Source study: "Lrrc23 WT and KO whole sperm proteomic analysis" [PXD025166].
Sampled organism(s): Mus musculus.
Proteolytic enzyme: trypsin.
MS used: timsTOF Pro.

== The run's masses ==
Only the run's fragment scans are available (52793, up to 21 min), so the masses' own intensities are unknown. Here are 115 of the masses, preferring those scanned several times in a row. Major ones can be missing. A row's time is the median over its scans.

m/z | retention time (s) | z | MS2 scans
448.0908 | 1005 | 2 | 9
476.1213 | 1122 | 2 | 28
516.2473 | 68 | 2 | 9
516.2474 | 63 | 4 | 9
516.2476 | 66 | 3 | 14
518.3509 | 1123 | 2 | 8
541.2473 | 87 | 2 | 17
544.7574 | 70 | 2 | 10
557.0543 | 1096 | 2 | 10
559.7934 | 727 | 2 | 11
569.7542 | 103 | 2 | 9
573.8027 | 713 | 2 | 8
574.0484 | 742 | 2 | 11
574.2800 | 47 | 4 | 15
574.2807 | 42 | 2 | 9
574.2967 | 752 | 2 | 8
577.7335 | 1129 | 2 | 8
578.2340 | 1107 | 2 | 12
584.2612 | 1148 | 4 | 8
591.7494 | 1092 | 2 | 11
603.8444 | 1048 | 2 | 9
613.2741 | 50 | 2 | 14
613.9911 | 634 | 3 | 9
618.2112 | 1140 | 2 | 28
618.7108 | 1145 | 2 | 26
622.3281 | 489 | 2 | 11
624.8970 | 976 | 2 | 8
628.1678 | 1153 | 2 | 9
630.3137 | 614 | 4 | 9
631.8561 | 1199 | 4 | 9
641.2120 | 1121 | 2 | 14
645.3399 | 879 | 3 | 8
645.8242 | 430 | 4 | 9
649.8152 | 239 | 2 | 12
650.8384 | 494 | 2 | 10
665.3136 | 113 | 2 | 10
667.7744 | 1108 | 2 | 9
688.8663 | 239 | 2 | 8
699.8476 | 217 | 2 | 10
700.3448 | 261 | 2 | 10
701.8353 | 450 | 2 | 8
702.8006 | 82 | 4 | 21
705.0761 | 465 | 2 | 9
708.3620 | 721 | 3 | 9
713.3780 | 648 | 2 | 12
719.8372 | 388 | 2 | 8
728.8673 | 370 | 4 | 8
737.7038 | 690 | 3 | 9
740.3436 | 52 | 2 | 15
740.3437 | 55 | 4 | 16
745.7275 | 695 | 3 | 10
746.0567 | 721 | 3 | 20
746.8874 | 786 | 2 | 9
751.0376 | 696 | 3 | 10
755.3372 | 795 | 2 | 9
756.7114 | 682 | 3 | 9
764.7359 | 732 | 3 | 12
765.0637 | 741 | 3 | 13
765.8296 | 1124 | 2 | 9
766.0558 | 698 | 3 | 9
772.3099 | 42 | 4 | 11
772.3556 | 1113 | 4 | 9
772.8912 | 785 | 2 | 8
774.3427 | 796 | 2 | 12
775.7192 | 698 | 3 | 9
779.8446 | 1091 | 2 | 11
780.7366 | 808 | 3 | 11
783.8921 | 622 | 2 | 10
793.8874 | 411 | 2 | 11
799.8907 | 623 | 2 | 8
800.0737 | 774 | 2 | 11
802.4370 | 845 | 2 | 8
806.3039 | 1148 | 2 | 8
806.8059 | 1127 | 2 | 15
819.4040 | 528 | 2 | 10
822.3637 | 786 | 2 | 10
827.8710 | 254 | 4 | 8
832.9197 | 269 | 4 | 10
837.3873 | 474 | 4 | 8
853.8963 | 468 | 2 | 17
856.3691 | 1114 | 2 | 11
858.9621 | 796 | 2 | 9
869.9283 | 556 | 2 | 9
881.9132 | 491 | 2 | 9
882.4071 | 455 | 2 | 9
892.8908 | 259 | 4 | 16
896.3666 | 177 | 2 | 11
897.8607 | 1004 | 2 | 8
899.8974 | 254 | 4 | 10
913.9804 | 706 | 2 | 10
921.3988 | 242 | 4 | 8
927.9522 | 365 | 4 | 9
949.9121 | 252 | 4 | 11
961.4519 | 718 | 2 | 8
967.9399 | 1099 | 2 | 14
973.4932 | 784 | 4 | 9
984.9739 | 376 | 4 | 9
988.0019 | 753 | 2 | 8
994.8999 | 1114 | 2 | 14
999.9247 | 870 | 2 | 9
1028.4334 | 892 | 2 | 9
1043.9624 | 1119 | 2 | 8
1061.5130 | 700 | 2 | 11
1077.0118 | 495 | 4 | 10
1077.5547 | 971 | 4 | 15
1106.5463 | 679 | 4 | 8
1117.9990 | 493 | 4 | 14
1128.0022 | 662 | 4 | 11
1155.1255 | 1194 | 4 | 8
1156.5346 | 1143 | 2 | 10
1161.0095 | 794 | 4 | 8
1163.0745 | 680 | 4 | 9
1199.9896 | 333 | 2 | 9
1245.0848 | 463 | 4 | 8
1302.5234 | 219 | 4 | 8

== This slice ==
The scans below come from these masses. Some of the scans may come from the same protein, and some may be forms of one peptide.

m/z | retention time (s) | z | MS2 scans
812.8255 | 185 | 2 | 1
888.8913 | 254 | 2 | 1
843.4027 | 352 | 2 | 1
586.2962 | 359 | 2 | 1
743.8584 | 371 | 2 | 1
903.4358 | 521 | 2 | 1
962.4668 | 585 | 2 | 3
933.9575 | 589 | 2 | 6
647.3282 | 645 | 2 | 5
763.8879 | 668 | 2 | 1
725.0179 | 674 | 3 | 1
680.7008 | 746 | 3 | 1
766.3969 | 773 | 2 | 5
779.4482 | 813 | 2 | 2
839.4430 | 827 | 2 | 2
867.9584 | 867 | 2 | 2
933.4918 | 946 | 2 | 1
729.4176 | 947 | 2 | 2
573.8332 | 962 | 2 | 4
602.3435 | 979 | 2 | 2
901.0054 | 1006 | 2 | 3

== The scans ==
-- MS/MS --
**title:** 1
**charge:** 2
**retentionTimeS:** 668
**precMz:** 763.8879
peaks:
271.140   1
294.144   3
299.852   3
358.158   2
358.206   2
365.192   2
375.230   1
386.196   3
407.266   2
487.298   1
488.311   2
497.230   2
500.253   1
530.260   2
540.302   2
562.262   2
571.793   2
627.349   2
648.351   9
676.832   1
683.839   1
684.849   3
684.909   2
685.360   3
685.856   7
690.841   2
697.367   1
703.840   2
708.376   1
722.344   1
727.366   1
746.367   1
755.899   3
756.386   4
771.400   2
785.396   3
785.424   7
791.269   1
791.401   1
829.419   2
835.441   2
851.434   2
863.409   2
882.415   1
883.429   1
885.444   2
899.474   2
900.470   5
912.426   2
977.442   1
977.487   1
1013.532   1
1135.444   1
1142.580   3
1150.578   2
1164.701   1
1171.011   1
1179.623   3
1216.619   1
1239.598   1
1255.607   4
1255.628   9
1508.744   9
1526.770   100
Fragment assignments:
y3 +SLR 375.230
y4 +L 488.311
y5 +C(cam) 648.351
y6 +H 785.396
y10 1255.628
y11²⁺ +I 684.849
b4 386.196
b11 1239.598
b12²⁺ +L 676.832
y3-NH3 358.206
y7-NH3 882.415
b5-H2O 497.230
Best candidate: SAINELNHC(cam)LSLR
Confidence: 90%
Source protein: Bifunctional glutamate/proline--tRNA ligase (Eprs1, Q8CGC7)

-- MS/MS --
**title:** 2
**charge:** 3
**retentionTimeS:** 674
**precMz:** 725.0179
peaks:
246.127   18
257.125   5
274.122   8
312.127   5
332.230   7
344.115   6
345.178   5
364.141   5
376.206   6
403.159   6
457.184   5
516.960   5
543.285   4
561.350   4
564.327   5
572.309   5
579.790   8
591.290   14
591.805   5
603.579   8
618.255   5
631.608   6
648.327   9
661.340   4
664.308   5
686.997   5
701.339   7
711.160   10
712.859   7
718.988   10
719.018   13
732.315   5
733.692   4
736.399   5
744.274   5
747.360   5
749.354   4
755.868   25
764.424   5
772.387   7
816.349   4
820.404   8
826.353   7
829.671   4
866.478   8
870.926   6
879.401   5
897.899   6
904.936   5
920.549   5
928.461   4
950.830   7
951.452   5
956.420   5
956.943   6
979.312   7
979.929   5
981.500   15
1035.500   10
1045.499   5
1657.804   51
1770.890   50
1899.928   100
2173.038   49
Fragment assignments:
y2 +K(cam)K 332.230
y6 866.478
y7 +D 981.500
y9²⁺ +AE 591.290
y12²⁺ +SEL 755.868
y13 +F 1657.804
y14 +L 1770.890
y15 +E 1899.928
b2 +C(cam)L 274.122
b3 +E 403.159
b7 879.401
y12-NH3²⁺ 747.360
y13-H2O²⁺ 820.404
b9-H2O 1045.499
a2 246.127
precursor-H2O³⁺ 719.018
precursor 2173.038
Best candidate: C(cam)LELFSELAEDKENYK(cam)K
Confidence: 55%
Alternatives: C(cam)LELFSELAEDKE(cam)NYKK (prob. 10%); C(cam)LELFSELAEDK(cam)ENYKK (prob. 5%)
The site of the modification is ambiguous.
Source protein: Heat shock protein HSP 90-beta (Hsp90ab1, P11499), if the peptide is right

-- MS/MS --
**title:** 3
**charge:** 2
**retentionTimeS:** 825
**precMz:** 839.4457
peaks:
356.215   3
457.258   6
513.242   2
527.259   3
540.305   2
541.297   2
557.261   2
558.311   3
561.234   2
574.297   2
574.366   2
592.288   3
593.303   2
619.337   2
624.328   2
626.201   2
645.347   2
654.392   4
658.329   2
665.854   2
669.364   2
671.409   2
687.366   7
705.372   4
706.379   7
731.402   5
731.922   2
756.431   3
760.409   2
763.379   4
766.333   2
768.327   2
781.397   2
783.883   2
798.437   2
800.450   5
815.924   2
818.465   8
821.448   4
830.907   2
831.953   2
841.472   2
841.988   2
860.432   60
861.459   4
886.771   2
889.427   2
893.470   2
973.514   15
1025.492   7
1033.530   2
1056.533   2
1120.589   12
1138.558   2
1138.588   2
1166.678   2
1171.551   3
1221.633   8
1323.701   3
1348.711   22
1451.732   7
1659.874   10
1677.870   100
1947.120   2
Fragment assignments:
y7 763.379
y8 +P 860.432
y9 +I 973.514
y10 +F 1120.589
y11 +T 1221.633
y13 +ET 1451.732
b3 +ILE 356.215
b4 +T 457.258
b5 +T 558.311
b6 +F 705.372
b7 +I 818.465
b5-H2O 540.305
b6-H2O 687.366
b7-H2O 800.450
Best candidate: ILETTFIPTIEDTGK
Confidence: 99%
Source protein: Vascular cell adhesion protein 1 (Vcam1, P29533)

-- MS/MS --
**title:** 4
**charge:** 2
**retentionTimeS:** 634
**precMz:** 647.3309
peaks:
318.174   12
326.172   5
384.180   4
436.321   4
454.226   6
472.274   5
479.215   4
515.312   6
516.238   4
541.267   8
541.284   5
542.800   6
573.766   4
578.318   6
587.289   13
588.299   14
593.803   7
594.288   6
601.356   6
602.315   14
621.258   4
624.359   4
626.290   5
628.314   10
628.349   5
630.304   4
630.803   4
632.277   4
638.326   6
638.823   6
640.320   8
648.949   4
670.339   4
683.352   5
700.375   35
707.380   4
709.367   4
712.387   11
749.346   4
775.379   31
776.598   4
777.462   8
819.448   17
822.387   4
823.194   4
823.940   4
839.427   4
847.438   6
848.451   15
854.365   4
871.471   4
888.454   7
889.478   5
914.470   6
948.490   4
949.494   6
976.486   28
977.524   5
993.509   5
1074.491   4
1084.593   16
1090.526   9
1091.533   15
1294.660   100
Fragment assignments: -
Best candidate: none found

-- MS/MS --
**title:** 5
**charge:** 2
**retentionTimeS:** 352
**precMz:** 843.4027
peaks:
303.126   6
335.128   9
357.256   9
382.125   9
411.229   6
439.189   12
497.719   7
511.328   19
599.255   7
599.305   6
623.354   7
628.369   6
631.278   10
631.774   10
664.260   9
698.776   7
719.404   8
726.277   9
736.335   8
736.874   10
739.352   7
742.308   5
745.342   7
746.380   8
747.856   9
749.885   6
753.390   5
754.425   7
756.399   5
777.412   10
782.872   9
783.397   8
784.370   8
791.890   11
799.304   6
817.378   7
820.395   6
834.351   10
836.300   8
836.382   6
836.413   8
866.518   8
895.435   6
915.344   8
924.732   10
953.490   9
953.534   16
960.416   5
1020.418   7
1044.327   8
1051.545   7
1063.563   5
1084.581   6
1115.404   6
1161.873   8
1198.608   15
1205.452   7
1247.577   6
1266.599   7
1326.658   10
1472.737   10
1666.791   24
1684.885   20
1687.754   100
Fragment assignments:
y3 +PIK 357.256
y5 +PG 511.328
y8 +LNQ 866.518
y9 +S 953.534
y11²⁺ +DE 599.305
y12 +E 1326.658
b3 +SQS 303.126
Best candidate: SQSGEDESLNQPGPIK
Confidence: 90%
Source protein: Peroxisomal ATPase PEX1 (Pex1, Q5BL07)

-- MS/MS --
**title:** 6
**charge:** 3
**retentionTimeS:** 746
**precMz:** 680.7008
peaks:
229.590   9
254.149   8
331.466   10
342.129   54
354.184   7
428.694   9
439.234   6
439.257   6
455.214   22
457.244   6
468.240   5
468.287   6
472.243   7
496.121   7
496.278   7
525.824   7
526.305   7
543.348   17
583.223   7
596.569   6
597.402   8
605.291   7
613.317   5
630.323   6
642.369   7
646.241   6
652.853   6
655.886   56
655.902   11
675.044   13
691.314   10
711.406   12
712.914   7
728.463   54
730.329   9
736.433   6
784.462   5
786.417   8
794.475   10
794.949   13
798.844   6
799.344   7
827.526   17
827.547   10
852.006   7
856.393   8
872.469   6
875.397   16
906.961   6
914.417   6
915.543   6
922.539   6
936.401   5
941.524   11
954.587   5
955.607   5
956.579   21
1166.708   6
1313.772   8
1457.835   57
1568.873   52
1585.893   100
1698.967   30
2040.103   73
Fragment assignments:
y5 543.348
y7 +GK 728.463
y8 +V 827.526
y9 +E 956.579
y11 +PL 1166.708
y13²⁺ +SG 655.886
y14 +F 1457.835
y15 +Q 1585.893
y16 +I 1698.967
b3 +DPE 342.129
b4 +I 455.214
b6 +QF 730.329
y15-NH3 1568.873
b8-H2O 856.393
precursor 2040.103
internal PEIQ 468.240
internal PLEVG 496.278
Best candidate: DPEIQFSGPLEVGKPVTVK
Confidence: 99%
Source protein: Vascular cell adhesion protein 1 (Vcam1, P29533)

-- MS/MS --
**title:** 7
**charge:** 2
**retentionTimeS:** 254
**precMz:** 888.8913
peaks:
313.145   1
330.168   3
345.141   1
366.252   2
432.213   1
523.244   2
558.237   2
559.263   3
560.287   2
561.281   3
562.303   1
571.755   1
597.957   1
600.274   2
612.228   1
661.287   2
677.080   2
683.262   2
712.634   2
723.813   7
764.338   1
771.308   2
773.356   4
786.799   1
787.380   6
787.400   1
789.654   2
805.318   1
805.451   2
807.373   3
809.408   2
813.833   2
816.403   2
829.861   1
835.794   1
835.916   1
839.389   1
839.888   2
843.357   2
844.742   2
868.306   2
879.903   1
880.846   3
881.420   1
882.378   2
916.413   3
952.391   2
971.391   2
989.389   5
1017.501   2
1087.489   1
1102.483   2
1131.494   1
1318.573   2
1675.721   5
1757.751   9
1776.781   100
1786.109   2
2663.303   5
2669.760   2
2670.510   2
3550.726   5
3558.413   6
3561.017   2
Fragment assignments:
y5 561.281
y7 +PE 787.380
y8 +E 916.413
y10 +DA 1102.483
y12 +TD 1318.573
y13²⁺ +Q 723.813
y14²⁺ +V 773.356
b3 +TEV 330.168
b5 +QT 559.263
b9 989.389
y14-H2O²⁺ 764.338
b7-H2O 771.308
b9-H2O 971.391
Best candidate: TEVQTDDAEPEPTESK isolated at M+1
Confidence: 90%

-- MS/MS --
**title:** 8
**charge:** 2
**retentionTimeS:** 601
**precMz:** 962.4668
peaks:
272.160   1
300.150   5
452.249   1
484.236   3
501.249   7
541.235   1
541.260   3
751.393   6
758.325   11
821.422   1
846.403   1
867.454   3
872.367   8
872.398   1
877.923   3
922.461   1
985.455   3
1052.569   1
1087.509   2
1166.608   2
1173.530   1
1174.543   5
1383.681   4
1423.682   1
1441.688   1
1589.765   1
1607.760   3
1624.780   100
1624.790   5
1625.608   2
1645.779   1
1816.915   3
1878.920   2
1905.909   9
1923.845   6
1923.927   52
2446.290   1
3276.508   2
Fragment assignments:
y4 501.249
y6 +PC(cam) 758.325
y7 +N 872.367
y8 +I 985.455
y10 +ST 1173.530
y12 +PI 1383.681
y15 +PSG 1624.780
b2 +(cam)-LE 300.150
b4 +PS 484.236
b5 +G 541.260
b7 +PI 751.393
b10 +STI 1052.569
b11 +N 1166.608
b13 +PC(cam) 1423.682
y15-NH3 1607.760
a2 272.160
precursor 1923.927
internal PSGPI 452.249
Best candidate: (cam)-LEPSGPISTINPC(cam)PPC(cam)K
Confidence: 65%
Alternatives: LE(cam)PSGPISTINPC(cam)PPC(cam)K (prob. 5%)
The site of the modification is ambiguous.
Source protein: Immunoglobulin heavy constant gamma 2B (Ighg2b, P01867), if the peptide is right

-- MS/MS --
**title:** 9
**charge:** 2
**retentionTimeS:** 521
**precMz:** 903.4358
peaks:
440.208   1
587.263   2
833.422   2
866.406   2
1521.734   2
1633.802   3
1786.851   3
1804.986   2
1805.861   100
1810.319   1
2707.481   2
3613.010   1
Fragment assignments:
y7 833.422
y14 1633.802
b5 587.263
b4-H2O 440.208
precursor 1805.861
Best candidate: (cam)-DITAEEEKEEVESLK
Confidence: 35%
Source protein: Pantothenate kinase 2, mitochondrial (Pank2, Q7M753), if the peptide is right

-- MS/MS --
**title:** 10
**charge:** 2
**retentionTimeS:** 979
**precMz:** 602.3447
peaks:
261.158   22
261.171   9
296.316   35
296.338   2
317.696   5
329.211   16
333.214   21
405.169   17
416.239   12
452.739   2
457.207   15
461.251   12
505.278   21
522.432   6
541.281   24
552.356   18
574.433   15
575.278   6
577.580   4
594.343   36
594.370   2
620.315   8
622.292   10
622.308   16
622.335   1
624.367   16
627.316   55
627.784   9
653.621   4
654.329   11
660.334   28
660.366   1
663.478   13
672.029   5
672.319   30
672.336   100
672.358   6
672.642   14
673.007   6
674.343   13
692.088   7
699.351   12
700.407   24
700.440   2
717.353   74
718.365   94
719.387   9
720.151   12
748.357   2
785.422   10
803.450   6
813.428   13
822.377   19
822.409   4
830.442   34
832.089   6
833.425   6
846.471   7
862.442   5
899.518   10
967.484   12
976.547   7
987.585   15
Fragment assignments:
y4 505.278
y6 +PD 717.353
b2 +FL 261.158
b7 830.442
y6-H2O 699.351
Best candidate: FLILPDMLKN
Confidence: 98%
Source protein: Small nuclear ribonucleoprotein Sm D3 (Snrpd3, P62320)

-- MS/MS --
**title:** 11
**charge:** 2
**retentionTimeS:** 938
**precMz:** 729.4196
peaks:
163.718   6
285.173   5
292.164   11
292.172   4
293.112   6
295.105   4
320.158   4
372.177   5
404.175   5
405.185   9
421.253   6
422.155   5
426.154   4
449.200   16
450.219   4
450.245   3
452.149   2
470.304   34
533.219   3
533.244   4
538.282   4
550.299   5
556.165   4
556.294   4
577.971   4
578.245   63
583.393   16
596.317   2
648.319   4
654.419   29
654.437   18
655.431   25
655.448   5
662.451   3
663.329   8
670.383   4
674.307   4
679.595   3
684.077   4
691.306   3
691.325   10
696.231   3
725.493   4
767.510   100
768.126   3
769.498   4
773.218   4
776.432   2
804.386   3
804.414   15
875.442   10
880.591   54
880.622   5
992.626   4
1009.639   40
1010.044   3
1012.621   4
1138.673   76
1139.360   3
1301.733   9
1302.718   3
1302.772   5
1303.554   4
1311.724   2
Fragment assignments:
y4 470.304
y5 +I 583.393
y6 +A 654.419
y7 +L 767.510
y8 +L 880.591
y9 +E 1009.639
y10 +E 1138.673
y11 +Y 1301.733
b2 +(cam)-VY 320.158
b3 +E 449.200
b4 +E 578.245
b5 +L 691.325
b6 +L 804.414
b7 +A 875.442
a2 292.164
a5 663.329
internal YE 293.112
internal YEE 422.155
Best candidate: (cam)-VYEELLAIPVVR
Confidence: 90%
Source protein: Bifunctional glutamate/proline--tRNA ligase (Eprs1, Q8CGC7)

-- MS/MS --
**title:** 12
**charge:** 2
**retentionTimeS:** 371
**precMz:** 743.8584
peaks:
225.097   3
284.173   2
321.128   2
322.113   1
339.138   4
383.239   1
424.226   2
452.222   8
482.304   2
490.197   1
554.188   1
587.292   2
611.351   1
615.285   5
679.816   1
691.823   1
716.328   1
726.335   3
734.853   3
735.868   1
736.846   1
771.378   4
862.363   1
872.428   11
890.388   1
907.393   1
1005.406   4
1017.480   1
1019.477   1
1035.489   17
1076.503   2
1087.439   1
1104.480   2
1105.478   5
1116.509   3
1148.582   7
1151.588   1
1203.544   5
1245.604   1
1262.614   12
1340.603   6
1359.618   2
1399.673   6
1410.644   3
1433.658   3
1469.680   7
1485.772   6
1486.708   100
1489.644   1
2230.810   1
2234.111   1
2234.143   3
Fragment assignments:
y2 +HK 284.173
y3 +V 383.239
y4 +V 482.304
y5 +E 611.351
y6 +C(cam) 771.378
y7 +T 872.428
y8 +Y 1035.489
y9 +L 1148.582
y10 +N 1262.614
y11 +H 1399.673
b2 +SH 225.097
b3 +N 339.138
b4 +L 452.222
b5 +Y 615.285
b6 +T 716.328
b8 +C(cam)E 1005.406
b9 +V 1104.480
b10 +V 1203.544
b11 +H 1340.603
y8-H2O 1017.480
y10-NH3 1245.604
y11-NH3²⁺ 691.823
b3-H2O 321.128
b3-NH3 322.113
b9-NH3 1087.439
a4 424.226
a5 587.292
precursor-H2O²⁺ 734.853
precursor 1486.708
internal TC(cam)EV 490.197
internal YTC(cam)E 554.188
Best candidate: SHNLYTC(cam)EVVHK
Confidence: 99%

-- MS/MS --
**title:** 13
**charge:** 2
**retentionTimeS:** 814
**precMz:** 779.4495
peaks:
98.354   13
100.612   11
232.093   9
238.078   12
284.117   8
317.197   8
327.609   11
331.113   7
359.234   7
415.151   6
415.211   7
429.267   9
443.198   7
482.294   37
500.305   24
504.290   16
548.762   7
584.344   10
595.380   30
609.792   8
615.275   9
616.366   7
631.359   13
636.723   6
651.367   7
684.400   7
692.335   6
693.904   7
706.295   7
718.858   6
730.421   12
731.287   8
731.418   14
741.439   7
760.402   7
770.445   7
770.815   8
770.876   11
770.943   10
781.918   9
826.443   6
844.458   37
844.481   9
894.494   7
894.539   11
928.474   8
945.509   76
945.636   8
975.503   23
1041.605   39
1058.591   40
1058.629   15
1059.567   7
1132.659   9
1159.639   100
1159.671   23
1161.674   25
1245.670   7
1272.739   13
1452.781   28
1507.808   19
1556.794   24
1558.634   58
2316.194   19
Fragment assignments:
y3 +IAR 359.234
y6 +IGS 616.366
y7 +N 730.421
y8 +N 844.458
y9 +T 945.509
y10 +I 1058.591
y11 +T 1159.639
y12 +I 1272.739
b5 500.305
y8-H2O 826.443
y9-NH3 928.474
y13-H2O²⁺ 684.400
b5-H2O 482.294
b6-H2O 595.380
precursor-H2O²⁺ 770.445
precursor-NH3²⁺ 770.943
internal TLIT 429.267
Best candidate: ATLITITNNIGSIAR
Confidence: 99%
Source protein: Pantothenate kinase 2, mitochondrial (Pank2, Q7M753)

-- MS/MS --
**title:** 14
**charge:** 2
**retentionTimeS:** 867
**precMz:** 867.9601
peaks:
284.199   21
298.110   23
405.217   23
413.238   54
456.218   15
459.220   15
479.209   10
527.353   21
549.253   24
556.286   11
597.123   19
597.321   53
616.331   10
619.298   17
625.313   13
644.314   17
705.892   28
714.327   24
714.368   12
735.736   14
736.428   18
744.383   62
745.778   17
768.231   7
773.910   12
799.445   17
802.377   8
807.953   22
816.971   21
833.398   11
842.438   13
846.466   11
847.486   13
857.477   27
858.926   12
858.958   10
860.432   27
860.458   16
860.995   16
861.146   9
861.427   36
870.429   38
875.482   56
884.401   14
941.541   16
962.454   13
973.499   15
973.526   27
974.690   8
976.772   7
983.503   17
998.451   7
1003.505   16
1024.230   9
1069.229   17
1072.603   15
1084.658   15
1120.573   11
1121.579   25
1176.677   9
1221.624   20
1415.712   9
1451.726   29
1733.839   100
Against scan 3, this peptide measures about 57.03 Da heavier. The peaks in common include that scan's y8, y9, y10, y11 and y13. Shifted by that mass: scan 3's b3 to 413.238, b7 to 875.482.
Fragment assignments:
y5 549.253
y8 +PTI 860.432
y9 +I 973.526
y10 +F 1120.573
y11 +T 1221.624
y13 +ET 1451.726
b2 +(cam)-IL 284.199
b3 +E 413.238
b7 875.482
y6-H2O 644.314
y8-H2O 842.438
y14-H2O²⁺ 773.910
b5-H2O 597.321
b6-H2O 744.383
b7-H2O 857.477
a7 847.486
precursor-H2O²⁺ 858.958
internal ETTF 479.209
Best candidate: (cam)-ILETTFIPTIEDTGK
Confidence: 70%
Source protein: Vascular cell adhesion protein 1 (Vcam1, P29533), if the peptide is right

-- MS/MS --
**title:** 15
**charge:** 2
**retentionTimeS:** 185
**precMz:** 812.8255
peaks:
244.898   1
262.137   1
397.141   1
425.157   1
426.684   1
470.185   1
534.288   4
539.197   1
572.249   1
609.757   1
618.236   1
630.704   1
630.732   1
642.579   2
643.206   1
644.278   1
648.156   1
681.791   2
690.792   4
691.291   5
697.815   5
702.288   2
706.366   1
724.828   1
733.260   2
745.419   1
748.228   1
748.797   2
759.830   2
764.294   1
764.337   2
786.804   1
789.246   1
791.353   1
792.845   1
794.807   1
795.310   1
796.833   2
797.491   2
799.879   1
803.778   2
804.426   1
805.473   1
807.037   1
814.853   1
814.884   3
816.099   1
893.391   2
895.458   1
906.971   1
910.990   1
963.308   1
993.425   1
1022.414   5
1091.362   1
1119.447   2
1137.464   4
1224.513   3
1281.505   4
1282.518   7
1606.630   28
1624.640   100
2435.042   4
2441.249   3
Fragment assignments:
y2 +DK 262.137
y5 +SGK 534.288
y7 +DD 764.337
y8 +E 893.391
y9 +E 1022.414
y10 +D 1137.464
y12 +GS 1281.505
y13²⁺ +V 690.792
b10 1091.362
y10-H2O 1119.447
y13-H2O²⁺ 681.791
b5-H2O 470.185
precursor 1624.640
y13²⁺ M+1 691.291
Best candidate: EDVGSDEEDDSGKDK
Confidence: 90%
Source protein: Heat shock protein HSP 90-beta (Hsp90ab1, P11499)

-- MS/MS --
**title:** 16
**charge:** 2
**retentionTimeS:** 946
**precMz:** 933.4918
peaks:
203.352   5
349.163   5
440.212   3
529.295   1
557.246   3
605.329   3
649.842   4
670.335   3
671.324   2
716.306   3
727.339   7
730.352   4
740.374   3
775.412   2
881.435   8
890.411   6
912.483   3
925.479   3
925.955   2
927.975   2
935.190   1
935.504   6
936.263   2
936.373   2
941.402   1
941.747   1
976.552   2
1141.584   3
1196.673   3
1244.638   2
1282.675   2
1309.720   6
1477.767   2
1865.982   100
Fragment assignments:
y8 976.552
y10 +GY 1196.673
y11 +I 1309.720
b4 557.246
b5 +I 670.335
b6 +G 727.339
b7 +Y 890.411
b12 1477.767
precursor 1865.982
Best candidate: (cam)-HSQFIGYPITLYLEK
Confidence: 30%
Alternatives: H(cam)SQFIGYPITLYLEK (prob. 5%)
The site of the modification is ambiguous.
Source protein: Heat shock protein HSP 90-beta (Hsp90ab1, P11499), if the peptide is right

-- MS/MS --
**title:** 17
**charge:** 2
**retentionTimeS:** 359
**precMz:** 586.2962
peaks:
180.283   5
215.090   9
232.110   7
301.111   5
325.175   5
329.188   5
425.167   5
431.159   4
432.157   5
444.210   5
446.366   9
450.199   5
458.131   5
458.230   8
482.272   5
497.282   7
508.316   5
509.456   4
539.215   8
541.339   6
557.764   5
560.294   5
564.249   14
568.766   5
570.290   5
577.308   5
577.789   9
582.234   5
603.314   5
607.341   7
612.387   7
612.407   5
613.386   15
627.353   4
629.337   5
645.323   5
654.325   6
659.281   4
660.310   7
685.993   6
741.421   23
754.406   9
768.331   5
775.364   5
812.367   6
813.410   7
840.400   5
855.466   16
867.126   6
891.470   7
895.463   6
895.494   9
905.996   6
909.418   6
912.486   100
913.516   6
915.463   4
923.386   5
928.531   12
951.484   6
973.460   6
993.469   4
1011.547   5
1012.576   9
Fragment assignments:
y3 +GPR 329.188
y5 +LV 541.339
y6 +A 612.387
y7 +E 741.421
y8 +N 855.466
y9 +G 912.486
y10 +V 1011.547
y9-NH3 895.463
y10-H2O²⁺ 497.282
a2 232.110
precursor-NH3²⁺ 577.789
internal GNE 301.111
Best candidate: C(cam)VGNEALVGPR
Confidence: 99%
Source protein: Very-long-chain 3-oxoacyl-CoA reductase (Hsd17b12, O70503)

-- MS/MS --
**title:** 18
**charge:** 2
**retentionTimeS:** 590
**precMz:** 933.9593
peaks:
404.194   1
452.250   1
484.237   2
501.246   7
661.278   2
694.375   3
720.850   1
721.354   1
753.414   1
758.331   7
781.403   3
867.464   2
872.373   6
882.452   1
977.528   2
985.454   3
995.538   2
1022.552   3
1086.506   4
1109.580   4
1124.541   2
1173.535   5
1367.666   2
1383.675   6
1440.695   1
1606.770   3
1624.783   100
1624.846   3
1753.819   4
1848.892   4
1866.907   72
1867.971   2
Fragment assignments:
y3 +PC(cam)K 404.194
y4 +P 501.246
y5 +C(cam) 661.278
y6 +P 758.331
y7 +N 872.373
y8 +I 985.454
y9 +T 1086.506
y10 +S 1173.535
y12 +PI 1383.675
y13 +G 1440.695
y13²⁺ 720.850
y15 +PS 1624.783
y16 +E 1753.819
b5 484.237
b7 +PI 694.375
b8 +S 781.403
b9 +T 882.452
b10 +I 995.538
b11 +N 1109.580
y15-H2O 1606.770
b10-H2O 977.528
a8 753.414
precursor 1866.907
internal PSGPI 452.250
y13²⁺ M+1 721.354
Best candidate: LEPSGPISTINPC(cam)PPC(cam)K
Confidence: 99%
Source protein: Immunoglobulin heavy constant gamma 2B (Ighg2b, P01867)

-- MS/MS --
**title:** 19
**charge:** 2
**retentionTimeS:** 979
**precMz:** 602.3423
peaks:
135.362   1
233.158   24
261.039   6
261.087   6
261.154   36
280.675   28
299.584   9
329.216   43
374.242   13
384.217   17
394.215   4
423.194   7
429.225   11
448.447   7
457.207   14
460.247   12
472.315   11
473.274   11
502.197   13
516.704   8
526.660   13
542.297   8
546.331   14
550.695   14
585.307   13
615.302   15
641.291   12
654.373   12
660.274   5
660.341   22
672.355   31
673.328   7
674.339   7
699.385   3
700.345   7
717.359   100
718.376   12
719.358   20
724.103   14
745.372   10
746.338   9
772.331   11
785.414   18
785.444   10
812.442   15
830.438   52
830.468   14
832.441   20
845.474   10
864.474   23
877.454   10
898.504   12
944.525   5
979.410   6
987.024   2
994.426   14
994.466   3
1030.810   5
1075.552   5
Fragment assignments:
y2 +KN 261.154
y6 717.359
b3 +FLI 374.242
b7 830.438
y6-NH3 700.345
b7-H2O 812.442
internal PDMLK 585.307
Best candidate: FLILPDMLKN
Confidence: 40%
Source protein: Small nuclear ribonucleoprotein Sm D3 (Snrpd3, P62320), if the peptide is right

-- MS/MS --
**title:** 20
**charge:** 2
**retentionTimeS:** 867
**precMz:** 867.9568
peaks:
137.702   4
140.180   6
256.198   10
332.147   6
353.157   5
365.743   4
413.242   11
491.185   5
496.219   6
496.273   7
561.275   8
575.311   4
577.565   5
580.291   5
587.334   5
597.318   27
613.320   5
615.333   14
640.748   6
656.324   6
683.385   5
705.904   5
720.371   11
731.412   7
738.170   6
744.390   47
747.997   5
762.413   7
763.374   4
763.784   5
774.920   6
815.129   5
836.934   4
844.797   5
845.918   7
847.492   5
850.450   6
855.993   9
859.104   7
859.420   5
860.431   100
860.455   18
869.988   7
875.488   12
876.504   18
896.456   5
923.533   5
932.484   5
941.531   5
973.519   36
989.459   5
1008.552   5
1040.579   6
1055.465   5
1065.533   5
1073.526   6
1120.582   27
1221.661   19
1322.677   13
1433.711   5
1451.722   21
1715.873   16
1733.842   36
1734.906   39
Fragment assignments:
y7 763.374
y8 +P 860.431
y9 +I 973.519
y10 +F 1120.582
y12 +TT 1322.677
y13 +E 1451.722
b3 +(cam)-ILE 413.242
b5 +TT 615.333
b6 +F 762.413
b7 +I 875.488
y13-H2O 1433.711
b4-H2O 496.273
b5-H2O 597.318
b6-H2O 744.390
a2 256.198
a5 587.334
a7 847.492
precursor 1734.906
internal ETT 332.147
Best candidate: (cam)-ILETTFIPTIEDTGK
Confidence: 40%
Source protein: Vascular cell adhesion protein 1 (Vcam1, P29533), if the peptide is right

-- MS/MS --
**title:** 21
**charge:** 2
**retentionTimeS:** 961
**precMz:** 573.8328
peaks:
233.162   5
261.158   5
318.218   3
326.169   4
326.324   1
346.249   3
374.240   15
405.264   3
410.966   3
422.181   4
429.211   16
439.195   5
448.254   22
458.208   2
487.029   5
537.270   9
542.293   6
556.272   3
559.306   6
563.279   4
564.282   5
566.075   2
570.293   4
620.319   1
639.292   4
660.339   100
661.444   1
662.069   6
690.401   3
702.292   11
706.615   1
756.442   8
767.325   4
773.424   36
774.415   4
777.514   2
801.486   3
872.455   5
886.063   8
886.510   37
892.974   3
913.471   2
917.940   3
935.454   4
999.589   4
Relative to scan 10, this peptide measures about 57.02 Da lighter. Shared peaks include that scan's b2. Moved by the same mass: scan 10's y4 to 448.254 (y3 here), y6 to 660.339 (y5 here).
Fragment assignments:
y3 +M(cam)LK 448.254
y4 +D 563.279
y5 +P 660.339
y6 +L 773.424
y7 +I 886.510
y8 +L 999.589
b2 +FL 261.158
b3 +I 374.240
a2 233.162
a3 346.249
internal LPD 326.169
Best candidate: FLILPDM(cam)LK
Confidence: 70%
Source protein: Small nuclear ribonucleoprotein Sm D3 (Snrpd3, P62320), if the peptide is right

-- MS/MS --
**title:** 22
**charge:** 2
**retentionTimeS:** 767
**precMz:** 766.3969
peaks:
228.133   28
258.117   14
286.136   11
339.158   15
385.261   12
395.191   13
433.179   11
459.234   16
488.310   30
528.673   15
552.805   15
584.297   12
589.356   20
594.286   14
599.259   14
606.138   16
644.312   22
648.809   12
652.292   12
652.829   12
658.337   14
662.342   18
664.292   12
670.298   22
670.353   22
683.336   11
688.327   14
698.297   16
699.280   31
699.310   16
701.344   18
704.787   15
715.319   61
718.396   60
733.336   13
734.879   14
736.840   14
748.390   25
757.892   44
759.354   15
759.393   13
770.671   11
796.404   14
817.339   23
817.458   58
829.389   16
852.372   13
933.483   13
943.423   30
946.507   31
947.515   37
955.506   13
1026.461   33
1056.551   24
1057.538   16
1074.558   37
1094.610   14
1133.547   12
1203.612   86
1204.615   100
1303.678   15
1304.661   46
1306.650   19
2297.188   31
Fragment assignments:
y4 488.310
y5 +T 589.356
y6 +E 718.396
y7 +V 817.458
y8 +E 946.507
y9 +Q 1074.558
y10 +E 1203.612
y11 +T 1304.661
y11²⁺ 652.829
b2 +(cam)-GL 228.133
b6 715.319
b8 +VE 943.423
y9-H2O 1056.551
y9-NH3 1057.538
y11-NH3²⁺ 644.312
b6-NH3 698.297
b9-H2O 1026.461
precursor-NH3²⁺ 757.892
y8 M+1 947.515
y10 M+1 1204.615
Best candidate: (cam)-GLTEQEVETILDK
Confidence: 60%
Source protein: Cullin-3 (Cul3, Q9JLV5), if the peptide is right

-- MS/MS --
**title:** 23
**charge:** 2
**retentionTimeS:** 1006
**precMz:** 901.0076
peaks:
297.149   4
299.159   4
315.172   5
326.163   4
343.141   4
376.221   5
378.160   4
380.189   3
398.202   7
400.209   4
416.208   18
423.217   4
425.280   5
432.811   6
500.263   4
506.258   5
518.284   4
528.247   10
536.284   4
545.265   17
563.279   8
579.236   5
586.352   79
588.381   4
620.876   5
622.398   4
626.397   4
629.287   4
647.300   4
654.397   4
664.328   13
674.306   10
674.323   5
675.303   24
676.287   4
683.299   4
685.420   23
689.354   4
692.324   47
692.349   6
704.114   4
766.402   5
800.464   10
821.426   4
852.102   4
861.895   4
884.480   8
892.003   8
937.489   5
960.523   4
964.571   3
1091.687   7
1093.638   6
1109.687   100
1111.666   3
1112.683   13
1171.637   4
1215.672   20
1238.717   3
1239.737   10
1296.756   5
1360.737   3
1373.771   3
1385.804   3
Fragment assignments:
y3 +QTK 376.221
y5 +PI 586.352
y6 +V 685.420
y10 1109.687
y11 +E 1238.717
y12 +F 1385.804
y14²⁺ +LT 800.464
b3 +(cam)-GSL 315.172
b4 +T 416.208
b5 +F 563.279
b6 +E 692.324
b11 1215.672
y10-H2O 1091.687
b3-H2O 297.149
b4-H2O 398.202
b5-H2O 545.265
b6-H2O 674.323
a6 664.328
precursor-H2O²⁺ 892.003
Best candidate: (cam)-GSLTFEPLTLVPIQTK
Confidence: 75%
Source protein: Xaa-Pro aminopeptidase 1 (Xpnpep1, Q6P1B1), if the peptide is right

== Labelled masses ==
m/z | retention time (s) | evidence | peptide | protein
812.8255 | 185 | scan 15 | EDVGSDEEDDSGKDK | Hsp90ab1
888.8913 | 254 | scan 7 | TEVQTDDAEPEPTESK isolated at M+1 | -
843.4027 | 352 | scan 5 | SQSGEDESLNQPGPIK | Pex1
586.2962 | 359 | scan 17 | C(cam)VGNEALVGPR | Hsd17b12
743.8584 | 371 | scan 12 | SHNLYTC(cam)EVVHK | -
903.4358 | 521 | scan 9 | (cam)-DITAEEEKEEVESLK (only a guess) | Pank2, if the peptide is right
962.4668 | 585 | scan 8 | (cam)-LEPSGPISTINPC(cam)PPC(cam)K (uncertain) | Ighg2b, if the peptide is right
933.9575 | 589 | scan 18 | LEPSGPISTINPC(cam)PPC(cam)K | Ighg2b
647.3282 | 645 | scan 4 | unassigned | -
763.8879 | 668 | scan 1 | SAINELNHC(cam)LSLR | Eprs1
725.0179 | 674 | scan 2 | C(cam)LELFSELAEDKENYK(cam)K (uncertain) | Hsp90ab1, if the peptide is right
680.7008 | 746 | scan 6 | DPEIQFSGPLEVGKPVTVK | Vcam1
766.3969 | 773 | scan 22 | (cam)-GLTEQEVETILDK (uncertain) | Cul3, if the peptide is right
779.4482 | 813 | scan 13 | ATLITITNNIGSIAR | Pank2
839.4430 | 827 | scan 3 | ILETTFIPTIEDTGK | Vcam1
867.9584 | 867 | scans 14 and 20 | (cam)-ILETTFIPTIEDTGK (uncertain) | Vcam1, if the peptide is right
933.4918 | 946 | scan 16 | (cam)-HSQFIGYPITLYLEK (only a guess) | Hsp90ab1, if the peptide is right
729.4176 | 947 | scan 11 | (cam)-VYEELLAIPVVR | Eprs1
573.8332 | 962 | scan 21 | FLILPDM(cam)LK (uncertain) | Snrpd3, if the peptide is right
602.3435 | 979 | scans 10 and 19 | FLILPDMLKN | Snrpd3
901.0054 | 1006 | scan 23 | (cam)-GSLTFEPLTLVPIQTK (uncertain) | Xpnpep1, if the peptide is right

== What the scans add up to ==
- Scans 1 and 11: 2 peptides of Bifunctional glutamate/proline--tRNA ligase (Eprs1, Q8CGC7). These scans cover residues 97-109 and 1196-1207 of its 1512 residues.
- Scans 3 and 6: 2 peptides of Vascular cell adhesion protein 1 (Vcam1, P29533). These scans cover residues 118-136 and 465-479 of its 739 residues. Scans 14 and 20 may belong here too.